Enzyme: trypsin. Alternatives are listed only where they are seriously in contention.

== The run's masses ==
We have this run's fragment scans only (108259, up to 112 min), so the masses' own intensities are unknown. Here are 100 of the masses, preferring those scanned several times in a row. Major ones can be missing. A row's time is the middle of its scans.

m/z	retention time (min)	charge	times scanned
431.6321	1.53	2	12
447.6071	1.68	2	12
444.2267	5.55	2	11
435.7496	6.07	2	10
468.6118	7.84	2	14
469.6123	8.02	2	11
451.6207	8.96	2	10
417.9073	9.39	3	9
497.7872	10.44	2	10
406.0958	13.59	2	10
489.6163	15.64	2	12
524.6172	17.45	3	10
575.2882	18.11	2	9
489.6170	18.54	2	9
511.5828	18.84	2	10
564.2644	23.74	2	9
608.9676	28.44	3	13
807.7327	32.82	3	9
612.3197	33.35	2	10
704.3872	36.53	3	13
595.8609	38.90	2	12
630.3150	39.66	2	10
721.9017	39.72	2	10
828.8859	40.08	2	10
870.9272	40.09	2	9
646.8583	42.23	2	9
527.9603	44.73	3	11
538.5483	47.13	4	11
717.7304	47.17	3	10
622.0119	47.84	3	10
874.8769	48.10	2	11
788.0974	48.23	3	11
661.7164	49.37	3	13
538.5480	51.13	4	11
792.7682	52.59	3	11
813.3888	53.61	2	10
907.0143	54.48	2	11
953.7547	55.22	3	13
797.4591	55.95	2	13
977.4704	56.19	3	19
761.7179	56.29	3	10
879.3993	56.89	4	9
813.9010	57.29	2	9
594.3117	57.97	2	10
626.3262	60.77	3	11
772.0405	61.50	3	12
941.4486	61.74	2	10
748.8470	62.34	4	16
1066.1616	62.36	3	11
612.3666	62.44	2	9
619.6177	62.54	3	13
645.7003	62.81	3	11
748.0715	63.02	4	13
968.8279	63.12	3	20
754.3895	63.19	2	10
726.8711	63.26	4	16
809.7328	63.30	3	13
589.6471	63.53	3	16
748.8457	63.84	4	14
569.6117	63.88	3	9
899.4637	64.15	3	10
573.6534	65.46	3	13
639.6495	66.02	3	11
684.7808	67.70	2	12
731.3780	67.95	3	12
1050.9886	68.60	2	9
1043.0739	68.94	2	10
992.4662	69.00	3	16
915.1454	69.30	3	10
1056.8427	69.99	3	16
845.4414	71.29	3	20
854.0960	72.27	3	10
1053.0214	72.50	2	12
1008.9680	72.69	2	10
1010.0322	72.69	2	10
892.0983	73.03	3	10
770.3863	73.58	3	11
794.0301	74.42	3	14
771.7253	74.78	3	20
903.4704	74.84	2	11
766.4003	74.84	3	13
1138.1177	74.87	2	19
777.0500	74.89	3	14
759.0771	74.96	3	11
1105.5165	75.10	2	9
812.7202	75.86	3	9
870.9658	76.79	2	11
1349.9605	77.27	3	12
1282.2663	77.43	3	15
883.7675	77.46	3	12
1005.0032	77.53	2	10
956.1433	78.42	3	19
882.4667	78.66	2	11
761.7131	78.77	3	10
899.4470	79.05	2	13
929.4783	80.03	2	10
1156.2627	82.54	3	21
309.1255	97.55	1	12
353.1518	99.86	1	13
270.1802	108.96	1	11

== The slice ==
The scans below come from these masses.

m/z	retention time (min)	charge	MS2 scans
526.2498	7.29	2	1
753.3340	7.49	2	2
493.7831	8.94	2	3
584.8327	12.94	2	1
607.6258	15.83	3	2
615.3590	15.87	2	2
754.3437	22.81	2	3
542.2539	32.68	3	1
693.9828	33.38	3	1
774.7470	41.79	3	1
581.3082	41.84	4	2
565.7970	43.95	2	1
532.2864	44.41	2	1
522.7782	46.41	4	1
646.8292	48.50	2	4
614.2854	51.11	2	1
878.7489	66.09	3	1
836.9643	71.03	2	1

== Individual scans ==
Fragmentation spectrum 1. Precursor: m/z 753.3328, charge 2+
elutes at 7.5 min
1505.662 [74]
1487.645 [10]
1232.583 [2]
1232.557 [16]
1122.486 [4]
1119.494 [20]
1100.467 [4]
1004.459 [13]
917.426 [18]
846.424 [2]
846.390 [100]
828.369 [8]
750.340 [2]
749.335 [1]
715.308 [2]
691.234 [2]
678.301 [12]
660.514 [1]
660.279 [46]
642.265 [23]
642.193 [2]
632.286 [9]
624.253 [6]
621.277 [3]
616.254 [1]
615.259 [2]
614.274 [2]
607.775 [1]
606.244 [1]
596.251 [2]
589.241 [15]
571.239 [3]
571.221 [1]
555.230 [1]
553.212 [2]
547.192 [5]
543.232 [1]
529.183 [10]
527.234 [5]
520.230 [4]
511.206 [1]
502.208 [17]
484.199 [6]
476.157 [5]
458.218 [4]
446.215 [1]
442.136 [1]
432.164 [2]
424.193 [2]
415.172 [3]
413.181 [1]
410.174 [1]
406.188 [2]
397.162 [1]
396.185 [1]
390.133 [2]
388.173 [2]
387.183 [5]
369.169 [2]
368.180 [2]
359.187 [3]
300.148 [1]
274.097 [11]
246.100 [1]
Proposed peptide: SGEIDSAPAGTNSDGK
Reliability: high
Other candidates: nothing close
Fragment annotation:
846.390 → y9
1505.662 → parent
660.279 → b7
642.265 → b7-H2O
1119.494 → y12
917.426 → y10
502.208 → b5
589.241 → b6
1004.459 → y11
678.301 → y7
274.097 → b3
632.286 → a7
828.369 → b9
484.199 → b5-H2O
387.183 → b4
1100.467 → b12
520.230 → y5
359.187 → a4
571.239 → b6-H2O
621.277 → y6
388.173 → y4-H2O
1232.583 → y13
406.188 → y4
369.169 → b4-H2O
749.335 → y8
607.775 → y13-H2O++

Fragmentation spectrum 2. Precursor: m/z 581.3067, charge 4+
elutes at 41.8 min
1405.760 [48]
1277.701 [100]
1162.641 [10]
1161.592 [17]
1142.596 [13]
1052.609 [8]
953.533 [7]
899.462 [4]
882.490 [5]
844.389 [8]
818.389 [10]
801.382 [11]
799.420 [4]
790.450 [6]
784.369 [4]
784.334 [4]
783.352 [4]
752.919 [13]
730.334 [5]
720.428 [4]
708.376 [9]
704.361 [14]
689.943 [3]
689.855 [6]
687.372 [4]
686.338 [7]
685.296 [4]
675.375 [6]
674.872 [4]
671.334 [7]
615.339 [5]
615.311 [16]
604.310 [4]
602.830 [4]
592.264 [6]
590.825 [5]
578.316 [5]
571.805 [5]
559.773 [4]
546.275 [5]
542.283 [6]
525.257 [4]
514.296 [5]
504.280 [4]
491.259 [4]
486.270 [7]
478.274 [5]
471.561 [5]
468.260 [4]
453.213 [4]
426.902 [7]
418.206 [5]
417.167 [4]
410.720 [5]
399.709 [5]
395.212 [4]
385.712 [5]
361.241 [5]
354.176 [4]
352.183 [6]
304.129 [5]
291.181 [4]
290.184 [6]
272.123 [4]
Proposed peptide: EFKVEANVGAPQVAYKETITK
Reliability: high
Other candidates: nothing close
Fragment annotation:
1277.701 → y11
1405.760 → y13
615.311 → b5-H2O
704.361 → b6
1142.596 → b11
752.919 → y14++
801.382 → b7-NH3
818.389 → b7
1162.641 → y10-H2O
1052.609 → y9
486.270 → b4-H2O
686.338 → b6-H2O
953.533 → y8
675.375 → y12++ iso1
882.490 → y7
590.825 → y10++
571.805 → b11++
361.241 → y3
674.872 → y12++
899.462 → b8-H2O
354.176 → int. GAPQ
468.260 → y8-H2O++
504.280 → b4

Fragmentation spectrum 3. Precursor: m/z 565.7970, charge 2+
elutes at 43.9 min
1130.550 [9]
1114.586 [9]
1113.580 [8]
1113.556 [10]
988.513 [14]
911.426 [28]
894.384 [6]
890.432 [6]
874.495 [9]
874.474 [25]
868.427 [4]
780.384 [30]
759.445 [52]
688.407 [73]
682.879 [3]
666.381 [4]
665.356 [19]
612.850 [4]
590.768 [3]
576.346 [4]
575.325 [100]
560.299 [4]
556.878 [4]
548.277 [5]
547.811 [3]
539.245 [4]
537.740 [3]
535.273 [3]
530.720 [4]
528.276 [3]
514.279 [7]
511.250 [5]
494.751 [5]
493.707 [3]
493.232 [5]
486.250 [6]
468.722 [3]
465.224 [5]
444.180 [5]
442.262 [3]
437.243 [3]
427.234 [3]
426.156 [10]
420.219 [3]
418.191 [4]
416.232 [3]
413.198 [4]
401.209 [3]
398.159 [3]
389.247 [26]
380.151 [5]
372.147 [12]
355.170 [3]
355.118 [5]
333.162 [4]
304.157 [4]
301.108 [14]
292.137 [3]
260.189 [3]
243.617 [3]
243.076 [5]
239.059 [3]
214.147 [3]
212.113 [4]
Proposed peptide: AANDALWTLR
Reliability: high
Other candidates: nothing close
Fragment annotation:
575.325 → y4
688.407 → y5
759.445 → y6
389.247 → y3
874.474 → y7
988.513 → y8
372.147 → b4
426.156 → b5-NH3
486.250 → y8-NH3++
355.118 → b4-NH3
539.245 → b6-NH3

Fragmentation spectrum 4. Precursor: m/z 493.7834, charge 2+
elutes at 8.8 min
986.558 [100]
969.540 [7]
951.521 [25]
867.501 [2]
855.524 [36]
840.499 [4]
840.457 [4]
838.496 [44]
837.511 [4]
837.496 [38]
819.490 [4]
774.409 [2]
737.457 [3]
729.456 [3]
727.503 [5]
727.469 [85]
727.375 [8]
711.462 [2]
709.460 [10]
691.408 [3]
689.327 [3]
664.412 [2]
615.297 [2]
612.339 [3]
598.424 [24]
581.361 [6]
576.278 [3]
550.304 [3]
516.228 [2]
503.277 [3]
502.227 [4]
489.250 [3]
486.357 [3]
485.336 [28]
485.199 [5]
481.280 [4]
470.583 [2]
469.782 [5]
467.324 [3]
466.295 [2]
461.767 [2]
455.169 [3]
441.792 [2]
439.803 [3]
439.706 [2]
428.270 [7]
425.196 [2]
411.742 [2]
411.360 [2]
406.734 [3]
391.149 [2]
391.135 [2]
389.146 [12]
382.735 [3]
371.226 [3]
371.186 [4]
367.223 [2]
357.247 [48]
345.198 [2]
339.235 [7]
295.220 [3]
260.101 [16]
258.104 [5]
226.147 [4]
Proposed peptide: MQELKPIK
Reliability: high
Other candidates: nothing close
Fragment annotation:
986.558 → parent
727.469 → y6
357.247 → y3
838.496 → y7-NH3
855.524 → y7
485.336 → y4
598.424 → y5
260.101 → b2
389.146 → b3
709.460 → y6-H2O
727.375 → b6
339.235 → y3-H2O
428.270 → y7++
485.199 → b4-NH3
258.104 → int. QE
840.457 → b7
837.511 → y7-H2O
502.227 → b4
371.226 → int. ELK

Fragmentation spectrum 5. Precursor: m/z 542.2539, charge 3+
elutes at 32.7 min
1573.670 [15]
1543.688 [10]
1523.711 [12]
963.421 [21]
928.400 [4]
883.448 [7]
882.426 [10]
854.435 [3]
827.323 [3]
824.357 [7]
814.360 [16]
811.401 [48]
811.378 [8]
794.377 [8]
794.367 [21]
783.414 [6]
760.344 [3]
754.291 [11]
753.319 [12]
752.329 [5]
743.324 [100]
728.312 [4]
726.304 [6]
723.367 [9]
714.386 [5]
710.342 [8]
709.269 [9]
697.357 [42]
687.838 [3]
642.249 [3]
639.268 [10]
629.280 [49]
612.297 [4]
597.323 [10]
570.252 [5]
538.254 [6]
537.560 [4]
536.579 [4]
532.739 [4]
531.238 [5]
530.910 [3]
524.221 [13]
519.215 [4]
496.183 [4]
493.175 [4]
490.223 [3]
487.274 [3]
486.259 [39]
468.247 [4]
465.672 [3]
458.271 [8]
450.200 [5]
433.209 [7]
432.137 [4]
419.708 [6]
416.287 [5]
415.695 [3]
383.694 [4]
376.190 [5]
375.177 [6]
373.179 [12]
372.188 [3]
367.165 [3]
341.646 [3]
Proposed peptide: TDRLPNNANFC[Carbamidomethyl]FR
Reliability: high
Other candidates: nothing close
Fragment annotation:
743.324 → y5
629.280 → y4
811.401 → b7
697.357 → b6
486.259 → b4
814.360 → y6
373.179 → b3
1523.711 → y12
882.426 → b8
458.271 → a4
794.377 → b7-NH3
433.209 → b8-NH3++
726.304 → y5-NH3
570.252 → y9++
928.400 → y7
536.579 → parent-NH3+++
468.247 → b4-H2O
854.435 → a8
490.223 → b9-NH3++

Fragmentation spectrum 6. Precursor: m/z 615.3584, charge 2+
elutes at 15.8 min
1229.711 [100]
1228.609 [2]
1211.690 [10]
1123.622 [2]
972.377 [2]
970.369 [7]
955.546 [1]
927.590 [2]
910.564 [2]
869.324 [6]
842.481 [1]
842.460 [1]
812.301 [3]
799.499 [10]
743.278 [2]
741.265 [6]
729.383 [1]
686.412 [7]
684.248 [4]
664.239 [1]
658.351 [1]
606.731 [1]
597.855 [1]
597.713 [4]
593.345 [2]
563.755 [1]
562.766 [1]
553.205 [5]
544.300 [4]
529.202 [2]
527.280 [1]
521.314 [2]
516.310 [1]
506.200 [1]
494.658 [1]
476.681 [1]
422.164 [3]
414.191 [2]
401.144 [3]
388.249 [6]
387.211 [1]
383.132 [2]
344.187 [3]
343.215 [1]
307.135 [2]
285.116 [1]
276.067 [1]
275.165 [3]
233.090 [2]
Proposed peptide: STNKINAIIAGK
Reliability: high
Other candidates: nothing close
Fragment annotation:
1229.711 → parent
799.499 → y8
686.412 → y7
388.249 → y4
544.300 → b5
275.165 → y3
414.191 → b4-NH3
910.564 → y9-NH3
521.314 → y10++
927.590 → y9
285.116 → b3-H2O
729.383 → b7
842.481 → b8
527.280 → b5-NH3
955.546 → b9
658.351 → b6
516.310 → a5
Probably co-isolated: EMTGAGMMDC[Carbamidomethyl]K [z=2] - y3 422.164, y4 553.205, y5 684.248, y6 741.265, y7 812.301, y8 869.324, y9 970.369

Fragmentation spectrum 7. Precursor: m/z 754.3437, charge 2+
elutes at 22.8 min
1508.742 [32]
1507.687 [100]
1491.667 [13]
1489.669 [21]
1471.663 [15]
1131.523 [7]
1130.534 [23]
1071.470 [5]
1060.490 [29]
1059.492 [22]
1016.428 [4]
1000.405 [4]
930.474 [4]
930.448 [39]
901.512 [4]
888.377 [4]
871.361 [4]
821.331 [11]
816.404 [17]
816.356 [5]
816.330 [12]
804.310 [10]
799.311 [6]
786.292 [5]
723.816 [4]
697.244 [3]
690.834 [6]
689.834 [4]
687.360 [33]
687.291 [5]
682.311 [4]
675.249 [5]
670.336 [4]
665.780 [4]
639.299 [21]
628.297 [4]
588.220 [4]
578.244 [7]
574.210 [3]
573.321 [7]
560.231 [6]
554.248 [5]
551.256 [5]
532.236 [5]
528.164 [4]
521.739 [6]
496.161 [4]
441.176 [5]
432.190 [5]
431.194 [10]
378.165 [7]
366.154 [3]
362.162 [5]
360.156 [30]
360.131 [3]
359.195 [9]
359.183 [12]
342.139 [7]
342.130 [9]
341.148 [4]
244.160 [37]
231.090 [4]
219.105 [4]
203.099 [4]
Proposed peptide: ETFAENENTIDPK
Reliability: high
Other candidates: nothing close
Fragment annotation:
1507.687 → parent
930.448 → y8
687.360 → y6
360.156 → b3-H2O
1060.490 → y9 iso1
1130.534 → y10
1059.492 → y9
639.299 → y11++
816.404 → y7
821.331 → b7
431.194 → b4-H2O
804.310 → b7-NH3
359.195 → y3
578.244 → b5
573.321 → y5
378.165 → b3
560.231 → b5-H2O
521.739 → y9-NH3++
675.249 → b6-NH3
689.834 → y12++
203.099 → a2
670.336 → y6-NH3

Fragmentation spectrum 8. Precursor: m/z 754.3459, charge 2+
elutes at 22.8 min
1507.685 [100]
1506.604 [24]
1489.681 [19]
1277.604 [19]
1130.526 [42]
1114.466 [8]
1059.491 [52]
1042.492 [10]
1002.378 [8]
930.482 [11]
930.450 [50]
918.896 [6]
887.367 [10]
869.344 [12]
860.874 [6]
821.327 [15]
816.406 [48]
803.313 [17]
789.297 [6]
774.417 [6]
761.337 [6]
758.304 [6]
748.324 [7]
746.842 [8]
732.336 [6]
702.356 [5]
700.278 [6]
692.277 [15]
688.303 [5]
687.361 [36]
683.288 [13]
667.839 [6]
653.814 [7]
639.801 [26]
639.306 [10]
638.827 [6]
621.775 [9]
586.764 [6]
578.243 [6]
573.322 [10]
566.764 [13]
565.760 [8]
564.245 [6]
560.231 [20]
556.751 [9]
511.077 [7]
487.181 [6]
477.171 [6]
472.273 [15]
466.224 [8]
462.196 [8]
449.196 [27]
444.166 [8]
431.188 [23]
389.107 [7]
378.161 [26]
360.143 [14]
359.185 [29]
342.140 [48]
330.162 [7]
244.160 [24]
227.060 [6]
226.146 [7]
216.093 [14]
The same precursor as scan 7 and at about the same time. The peaks in common include scan 7's y3, y5, y6, y7, y8, y9, y10 and y11++.
Proposed peptide: ETFAENENTIDPK
Reliability: high
Other candidates: nothing close
Fragment annotation:
1507.685 → parent
1059.491 → y9
930.450 → y8
816.406 → y7
1130.526 → y10
687.361 → y6
359.185 → y3
449.196 → b4
378.161 → b3
244.160 → y2
431.188 → b4-H2O
560.231 → b5-H2O
1277.604 → y11
803.313 → b7-H2O
692.277 → b6
472.273 → y4
821.327 → b7
639.306 → y11++
573.322 → y5
556.751 → y10-H2O++
462.196 → int. FAEN
565.760 → y10++
330.162 → int. TID
578.243 → b5

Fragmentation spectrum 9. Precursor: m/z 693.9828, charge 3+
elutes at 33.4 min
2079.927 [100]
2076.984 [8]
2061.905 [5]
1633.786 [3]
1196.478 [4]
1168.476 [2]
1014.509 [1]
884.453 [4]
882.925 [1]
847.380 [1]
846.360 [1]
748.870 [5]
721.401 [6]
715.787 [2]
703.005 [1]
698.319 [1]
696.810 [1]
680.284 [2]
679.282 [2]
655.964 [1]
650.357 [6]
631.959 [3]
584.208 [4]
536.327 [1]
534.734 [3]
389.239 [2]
Proposed peptide: DAMEHPEKEEYANFTIR
Reliability: fairly high
Other candidates: nothing close
Fragment annotation:
2079.927 → parent
650.357 → y5
721.401 → y6
748.870 → y12++
1196.478 → b10
584.208 → b5
884.453 → y7
1633.786 → y13
631.959 → y15+++
680.284 → b11++
715.787 → b12++
846.360 → b14++
536.327 → y4

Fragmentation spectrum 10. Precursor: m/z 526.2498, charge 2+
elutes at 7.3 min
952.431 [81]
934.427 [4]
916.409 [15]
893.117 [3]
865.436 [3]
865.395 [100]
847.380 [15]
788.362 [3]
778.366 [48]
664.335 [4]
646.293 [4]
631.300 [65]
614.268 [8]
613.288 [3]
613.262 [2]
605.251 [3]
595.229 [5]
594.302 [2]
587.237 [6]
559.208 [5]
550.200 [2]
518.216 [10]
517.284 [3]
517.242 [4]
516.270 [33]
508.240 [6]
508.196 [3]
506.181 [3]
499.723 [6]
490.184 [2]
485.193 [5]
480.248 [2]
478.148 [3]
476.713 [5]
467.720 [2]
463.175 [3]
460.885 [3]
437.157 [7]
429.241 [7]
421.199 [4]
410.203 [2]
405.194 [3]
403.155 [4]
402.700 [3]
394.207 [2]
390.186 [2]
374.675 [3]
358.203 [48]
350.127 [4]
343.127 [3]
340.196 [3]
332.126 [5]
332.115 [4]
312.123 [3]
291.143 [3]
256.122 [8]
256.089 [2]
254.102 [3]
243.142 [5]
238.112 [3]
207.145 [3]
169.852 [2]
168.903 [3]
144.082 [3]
Proposed peptide: VSSFDSAPNK
Reliability: high
Other candidates: nothing close
Fragment annotation:
865.395 → y8
952.431 → y9
631.300 → y6
358.203 → y3
778.366 → y7
516.270 → y5
847.380 → y8-H2O
518.216 → b5-H2O
256.122 → b3-H2O
614.268 → y6-NH3
429.241 → y4
476.713 → y9++
243.142 → y2-H2O
517.242 → parent-H2O++
421.199 → b4
934.427 → y9-H2O
613.288 → y6-H2O
340.196 → y3-H2O
605.251 → b6-H2O
467.720 → y9-H2O++

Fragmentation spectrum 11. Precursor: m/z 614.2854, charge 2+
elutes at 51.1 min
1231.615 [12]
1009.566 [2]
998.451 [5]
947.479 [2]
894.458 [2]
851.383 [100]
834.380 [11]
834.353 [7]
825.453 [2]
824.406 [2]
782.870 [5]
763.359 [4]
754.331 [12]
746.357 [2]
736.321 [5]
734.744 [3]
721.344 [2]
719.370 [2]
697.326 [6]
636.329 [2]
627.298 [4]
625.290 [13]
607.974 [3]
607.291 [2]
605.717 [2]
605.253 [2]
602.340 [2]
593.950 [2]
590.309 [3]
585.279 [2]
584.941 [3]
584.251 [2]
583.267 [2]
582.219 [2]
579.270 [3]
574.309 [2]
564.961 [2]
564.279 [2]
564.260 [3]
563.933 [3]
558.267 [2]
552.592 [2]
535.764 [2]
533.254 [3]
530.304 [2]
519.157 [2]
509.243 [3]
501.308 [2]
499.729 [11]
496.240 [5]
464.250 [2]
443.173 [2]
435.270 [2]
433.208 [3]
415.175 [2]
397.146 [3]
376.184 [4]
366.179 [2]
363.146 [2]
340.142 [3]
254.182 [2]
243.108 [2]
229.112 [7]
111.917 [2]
Proposed peptide: DLFPEESFSR at M+1
Reliability: fairly high
Other candidates: nothing close
Fragment annotation:
851.383 → y7
625.290 → y5
754.331 → y6
499.729 → y8++
834.353 → y7-NH3
998.451 → y8
736.321 → y6-H2O
376.184 → b3
443.173 → int. PEES

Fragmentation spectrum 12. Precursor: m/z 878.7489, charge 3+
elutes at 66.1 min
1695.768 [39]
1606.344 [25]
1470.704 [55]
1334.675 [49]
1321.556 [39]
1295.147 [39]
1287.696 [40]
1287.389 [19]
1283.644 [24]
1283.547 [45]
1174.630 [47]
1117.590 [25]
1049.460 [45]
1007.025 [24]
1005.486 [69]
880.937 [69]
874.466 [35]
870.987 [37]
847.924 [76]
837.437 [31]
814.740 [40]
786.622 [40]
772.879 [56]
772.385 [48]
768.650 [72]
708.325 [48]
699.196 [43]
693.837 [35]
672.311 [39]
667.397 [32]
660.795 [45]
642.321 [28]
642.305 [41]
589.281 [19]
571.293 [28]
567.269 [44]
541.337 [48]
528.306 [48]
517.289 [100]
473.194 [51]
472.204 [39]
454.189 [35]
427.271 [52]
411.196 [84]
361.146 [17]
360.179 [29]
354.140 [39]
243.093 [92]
Proposed peptide: no peptide assigned

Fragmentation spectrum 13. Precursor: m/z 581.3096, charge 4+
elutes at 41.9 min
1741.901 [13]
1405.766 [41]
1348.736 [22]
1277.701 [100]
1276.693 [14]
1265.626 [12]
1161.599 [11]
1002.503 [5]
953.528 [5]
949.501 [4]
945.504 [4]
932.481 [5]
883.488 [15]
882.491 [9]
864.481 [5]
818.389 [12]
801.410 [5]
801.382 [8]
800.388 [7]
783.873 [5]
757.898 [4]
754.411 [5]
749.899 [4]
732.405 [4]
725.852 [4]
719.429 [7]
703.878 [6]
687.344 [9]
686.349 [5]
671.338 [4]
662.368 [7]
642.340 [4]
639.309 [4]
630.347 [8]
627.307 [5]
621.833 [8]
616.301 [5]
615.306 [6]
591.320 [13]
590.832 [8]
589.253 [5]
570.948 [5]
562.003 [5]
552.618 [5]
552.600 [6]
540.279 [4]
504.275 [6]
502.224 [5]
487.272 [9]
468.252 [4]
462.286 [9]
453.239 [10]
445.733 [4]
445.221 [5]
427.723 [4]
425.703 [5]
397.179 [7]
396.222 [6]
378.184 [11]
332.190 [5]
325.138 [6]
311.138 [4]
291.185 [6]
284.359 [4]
The same precursor as scan 2 and at about the same time. The peaks in common include scan 2's b4, b7, y7, y8, y10++, y11 and y13.
Proposed peptide: EFKVEANVGAPQVAYKETITK
Reliability: high
Other candidates: nothing close
Fragment annotation:
1277.701 → y11
1405.766 → y13
1348.736 → y12
818.389 → b7
882.491 → y7
687.344 → b6-NH3
462.286 → y4
630.347 → y11-H2O++
801.382 → b7-NH3
590.832 → y10++
800.388 → b7-H2O
719.429 → y6
396.222 → int. APQV
615.306 → b5-H2O
504.275 → b4
864.481 → y7-H2O
686.349 → b6-H2O
627.307 → b12-NH3++
953.528 → y8
616.301 → b5-NH3

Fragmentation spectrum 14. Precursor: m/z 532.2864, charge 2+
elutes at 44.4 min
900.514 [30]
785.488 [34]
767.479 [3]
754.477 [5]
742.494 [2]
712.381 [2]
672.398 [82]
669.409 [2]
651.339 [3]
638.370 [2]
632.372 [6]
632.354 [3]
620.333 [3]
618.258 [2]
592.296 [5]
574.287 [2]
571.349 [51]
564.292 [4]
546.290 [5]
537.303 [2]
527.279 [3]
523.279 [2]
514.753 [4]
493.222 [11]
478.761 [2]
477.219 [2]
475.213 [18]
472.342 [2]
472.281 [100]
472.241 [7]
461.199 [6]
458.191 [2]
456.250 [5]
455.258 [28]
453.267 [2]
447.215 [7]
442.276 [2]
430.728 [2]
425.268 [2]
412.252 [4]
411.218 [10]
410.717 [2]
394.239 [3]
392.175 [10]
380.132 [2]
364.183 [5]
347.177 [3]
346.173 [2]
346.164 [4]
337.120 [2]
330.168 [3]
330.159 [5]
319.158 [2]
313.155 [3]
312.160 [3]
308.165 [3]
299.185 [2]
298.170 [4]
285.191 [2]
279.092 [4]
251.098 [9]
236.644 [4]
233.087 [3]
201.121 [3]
Proposed peptide: YDLTVPLSR
Reliability: high
Other candidates: nothing close
Fragment annotation:
472.281 → y4
672.398 → y6
571.349 → y5
785.488 → y7
900.514 → y8
455.258 → y4-NH3
475.213 → b4-H2O
493.222 → b4
392.175 → b3
251.098 → a2
330.159 → int. DLT
364.183 → a3
592.296 → b5
236.644 → y4++
298.170 → int. TVP
279.092 → b2
564.292 → a5
201.121 → int. TV
767.479 → y7-H2O
523.279 → parent-H2O++
574.287 → b5-H2O

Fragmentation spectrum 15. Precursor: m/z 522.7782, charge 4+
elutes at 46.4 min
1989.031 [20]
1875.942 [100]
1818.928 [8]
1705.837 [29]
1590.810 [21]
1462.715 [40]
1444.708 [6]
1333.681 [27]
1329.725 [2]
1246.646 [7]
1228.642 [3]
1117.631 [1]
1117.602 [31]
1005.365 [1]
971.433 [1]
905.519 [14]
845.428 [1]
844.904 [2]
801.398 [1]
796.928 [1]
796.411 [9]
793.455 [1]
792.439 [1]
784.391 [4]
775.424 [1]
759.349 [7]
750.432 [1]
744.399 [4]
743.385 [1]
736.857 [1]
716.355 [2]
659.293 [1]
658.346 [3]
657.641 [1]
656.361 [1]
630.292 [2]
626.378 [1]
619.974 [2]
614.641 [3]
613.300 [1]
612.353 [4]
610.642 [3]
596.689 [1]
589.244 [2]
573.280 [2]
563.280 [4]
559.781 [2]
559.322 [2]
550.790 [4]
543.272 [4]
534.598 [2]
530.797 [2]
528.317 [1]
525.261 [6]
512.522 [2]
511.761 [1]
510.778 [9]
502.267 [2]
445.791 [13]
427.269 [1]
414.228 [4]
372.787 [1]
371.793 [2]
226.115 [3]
Proposed peptide: VIGLDKESEPDIYNAIRR
Reliability: high
Other candidates: nothing close
Fragment annotation:
1875.942 → y16
1462.715 → y12
1117.602 → y9
1705.837 → y14
1333.681 → y11
1590.810 → y13
1989.031 → y17
905.519 → y7
510.778 → y8++
1818.928 → y15
1246.646 → y10
1444.708 → y12-H2O
550.790 → y9-NH3++
414.228 → int. GLDK
612.353 → y5-NH3
1228.642 → y10-H2O
658.346 → y11-H2O++
844.904 → y14-NH3++
502.267 → y8-NH3++
775.424 → y6-NH3
792.439 → y6
626.378 → b6
427.269 → y3-NH3

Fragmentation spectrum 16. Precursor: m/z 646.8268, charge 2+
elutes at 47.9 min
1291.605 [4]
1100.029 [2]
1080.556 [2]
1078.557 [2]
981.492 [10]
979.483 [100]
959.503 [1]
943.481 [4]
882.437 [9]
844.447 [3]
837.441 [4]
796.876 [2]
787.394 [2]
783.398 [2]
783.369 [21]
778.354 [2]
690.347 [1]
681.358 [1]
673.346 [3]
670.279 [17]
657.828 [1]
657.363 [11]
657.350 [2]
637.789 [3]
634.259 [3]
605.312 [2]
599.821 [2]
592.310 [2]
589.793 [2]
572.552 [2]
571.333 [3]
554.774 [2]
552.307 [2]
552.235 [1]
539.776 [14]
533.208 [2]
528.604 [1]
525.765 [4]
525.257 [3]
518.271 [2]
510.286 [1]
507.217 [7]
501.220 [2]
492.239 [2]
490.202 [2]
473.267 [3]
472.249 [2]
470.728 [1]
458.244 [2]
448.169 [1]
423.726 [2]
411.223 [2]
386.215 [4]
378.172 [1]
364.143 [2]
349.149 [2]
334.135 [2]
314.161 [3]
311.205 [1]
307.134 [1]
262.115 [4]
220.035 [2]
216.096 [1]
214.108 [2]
Proposed peptide: DVVPVLYEAC[Carbamidomethyl]K
Reliability: high
Other candidates: nothing close
Fragment annotation:
979.483 → y8
783.369 → y6
670.279 → y5
539.776 → y9++
882.437 → y7
507.217 → y4
673.346 → int. PVLYEA
411.223 → b4
1078.557 → y9
490.202 → y4-NH3
378.172 → y3
510.286 → b5

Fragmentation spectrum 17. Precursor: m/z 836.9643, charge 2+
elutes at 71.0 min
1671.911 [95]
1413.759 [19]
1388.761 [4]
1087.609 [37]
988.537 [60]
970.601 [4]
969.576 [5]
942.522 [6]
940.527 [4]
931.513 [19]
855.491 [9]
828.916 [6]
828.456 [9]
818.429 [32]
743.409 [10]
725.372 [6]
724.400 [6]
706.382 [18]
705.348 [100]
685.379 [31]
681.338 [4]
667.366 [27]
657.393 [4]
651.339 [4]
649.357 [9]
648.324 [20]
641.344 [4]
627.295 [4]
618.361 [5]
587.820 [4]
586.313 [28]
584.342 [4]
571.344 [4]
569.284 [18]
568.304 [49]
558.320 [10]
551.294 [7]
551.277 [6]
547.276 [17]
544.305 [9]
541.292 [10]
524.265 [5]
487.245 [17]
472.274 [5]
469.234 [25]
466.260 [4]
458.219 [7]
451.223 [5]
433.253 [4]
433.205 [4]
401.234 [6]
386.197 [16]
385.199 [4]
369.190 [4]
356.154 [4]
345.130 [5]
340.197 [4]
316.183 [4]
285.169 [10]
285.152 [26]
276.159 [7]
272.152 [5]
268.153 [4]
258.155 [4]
Proposed peptide: NGITTVVGLLGTDGVTR
Reliability: high
Other candidates: nothing close
Fragment annotation:
705.348 → y7
988.537 → y10
568.304 → b6-H2O
1087.609 → y11
818.429 → y8
685.379 → b7
586.313 → b6
667.366 → b7-H2O
285.152 → b3
469.234 → b5-H2O
648.324 → y6
931.513 → y9
569.284 → b6-NH3
487.245 → b5
547.276 → y5
386.197 → b4
558.320 → a6
828.456 → parent-NH3++
544.305 → y11++
855.491 → b9
276.159 → y2
401.234 → int. TTVV
725.372 → b8-NH3
724.400 → b8-H2O
466.260 → y9++
258.155 → y2-H2O
316.183 → int. ITT
1388.761 → y14

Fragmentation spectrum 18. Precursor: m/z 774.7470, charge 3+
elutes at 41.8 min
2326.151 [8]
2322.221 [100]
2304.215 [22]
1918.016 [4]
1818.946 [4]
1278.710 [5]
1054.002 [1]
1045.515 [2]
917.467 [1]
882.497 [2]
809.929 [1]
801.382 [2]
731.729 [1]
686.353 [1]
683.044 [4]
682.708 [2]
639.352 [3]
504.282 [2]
Proposed peptide: EFKVEANVGAPQVAYKETITK
Reliability: fairly high
Other candidates: nothing close
Fragment annotation:
2322.221 → parent
1818.946 → y17
683.044 → y19+++ iso1
1918.016 → y18
639.352 → y11++
882.497 → y7
801.382 → b7-NH3
504.282 → b4
682.708 → y19+++
1045.515 → b10
686.353 → b6-H2O
731.729 → y20+++
917.467 → b8
809.929 → y15++

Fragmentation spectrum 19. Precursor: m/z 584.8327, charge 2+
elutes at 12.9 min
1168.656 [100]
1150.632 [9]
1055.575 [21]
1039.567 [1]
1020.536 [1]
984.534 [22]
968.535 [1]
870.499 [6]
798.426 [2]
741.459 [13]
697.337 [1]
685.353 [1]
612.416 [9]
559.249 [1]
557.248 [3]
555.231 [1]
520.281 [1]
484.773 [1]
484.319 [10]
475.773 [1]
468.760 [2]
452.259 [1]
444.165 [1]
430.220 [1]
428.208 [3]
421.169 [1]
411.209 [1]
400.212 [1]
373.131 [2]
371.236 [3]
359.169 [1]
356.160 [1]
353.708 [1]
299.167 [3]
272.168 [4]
Proposed peptide: IANEEKLVPR
Reliability: high
Other candidates: nothing close
Fragment annotation:
1168.656 → parent
984.534 → y8
1055.575 → y9
741.459 → y6
484.319 → y4
612.416 → y5
870.499 → y7
272.168 → y2
428.208 → b4
371.236 → y3
299.167 → b3
557.248 → b5
373.131 → int. NEE
798.426 → b7
400.212 → a4
685.353 → b6
444.165 → int. ANEE

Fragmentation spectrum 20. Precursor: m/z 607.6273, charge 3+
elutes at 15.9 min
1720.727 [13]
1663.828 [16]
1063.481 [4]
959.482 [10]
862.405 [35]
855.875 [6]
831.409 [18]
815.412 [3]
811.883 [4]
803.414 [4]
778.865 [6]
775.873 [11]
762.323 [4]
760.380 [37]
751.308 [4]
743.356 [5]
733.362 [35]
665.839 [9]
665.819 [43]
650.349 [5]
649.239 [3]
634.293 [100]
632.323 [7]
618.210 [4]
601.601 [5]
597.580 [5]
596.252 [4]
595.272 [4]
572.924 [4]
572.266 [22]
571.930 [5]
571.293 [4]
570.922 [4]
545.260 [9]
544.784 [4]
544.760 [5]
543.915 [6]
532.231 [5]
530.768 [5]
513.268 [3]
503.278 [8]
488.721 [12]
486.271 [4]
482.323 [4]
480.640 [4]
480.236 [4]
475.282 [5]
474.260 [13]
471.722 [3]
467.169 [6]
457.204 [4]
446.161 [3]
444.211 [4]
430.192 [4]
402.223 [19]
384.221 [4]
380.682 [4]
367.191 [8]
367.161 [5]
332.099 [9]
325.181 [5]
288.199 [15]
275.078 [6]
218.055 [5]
Proposed peptide: KTATTEQAQEVC[Carbamidomethyl]ADIR
Reliability: high
Other candidates: nothing close
Fragment annotation:
634.293 → y5
760.380 → b7
862.405 → y7
733.362 → y6
831.409 → b8
288.199 → y2
474.260 → y4
959.482 → b9
367.191 → y6++
503.278 → b5
632.323 → b6
743.356 → b7-NH3
475.282 → a5
544.760 → b10++
480.236 → b9++
595.272 → y10++
384.221 → b4-H2O
803.414 → a8
430.192 → int. TEQA
457.204 → int. EQAQ
471.722 → b9-NH3++

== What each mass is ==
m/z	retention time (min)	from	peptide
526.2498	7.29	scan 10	VSSFDSAPNK
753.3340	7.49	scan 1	SGEIDSAPAGTNSDGK
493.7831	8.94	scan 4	MQELKPIK
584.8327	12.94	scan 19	IANEEKLVPR
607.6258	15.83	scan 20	KTATTEQAQEVC[Carbamidomethyl]ADIR
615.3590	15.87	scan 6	STNKINAIIAGK
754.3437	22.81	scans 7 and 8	ETFAENENTIDPK
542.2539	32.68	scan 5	TDRLPNNANFC[Carbamidomethyl]FR
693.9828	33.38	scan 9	DAMEHPEKEEYANFTIR
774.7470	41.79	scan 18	EFKVEANVGAPQVAYKETITK
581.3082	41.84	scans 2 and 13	EFKVEANVGAPQVAYKETITK
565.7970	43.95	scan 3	AANDALWTLR
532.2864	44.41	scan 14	YDLTVPLSR
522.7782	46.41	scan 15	VIGLDKESEPDIYNAIRR
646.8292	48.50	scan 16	DVVPVLYEAC[Carbamidomethyl]K
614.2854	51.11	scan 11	DLFPEESFSR at M+1
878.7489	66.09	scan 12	not assigned
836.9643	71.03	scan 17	NGITTVVGLLGTDGVTR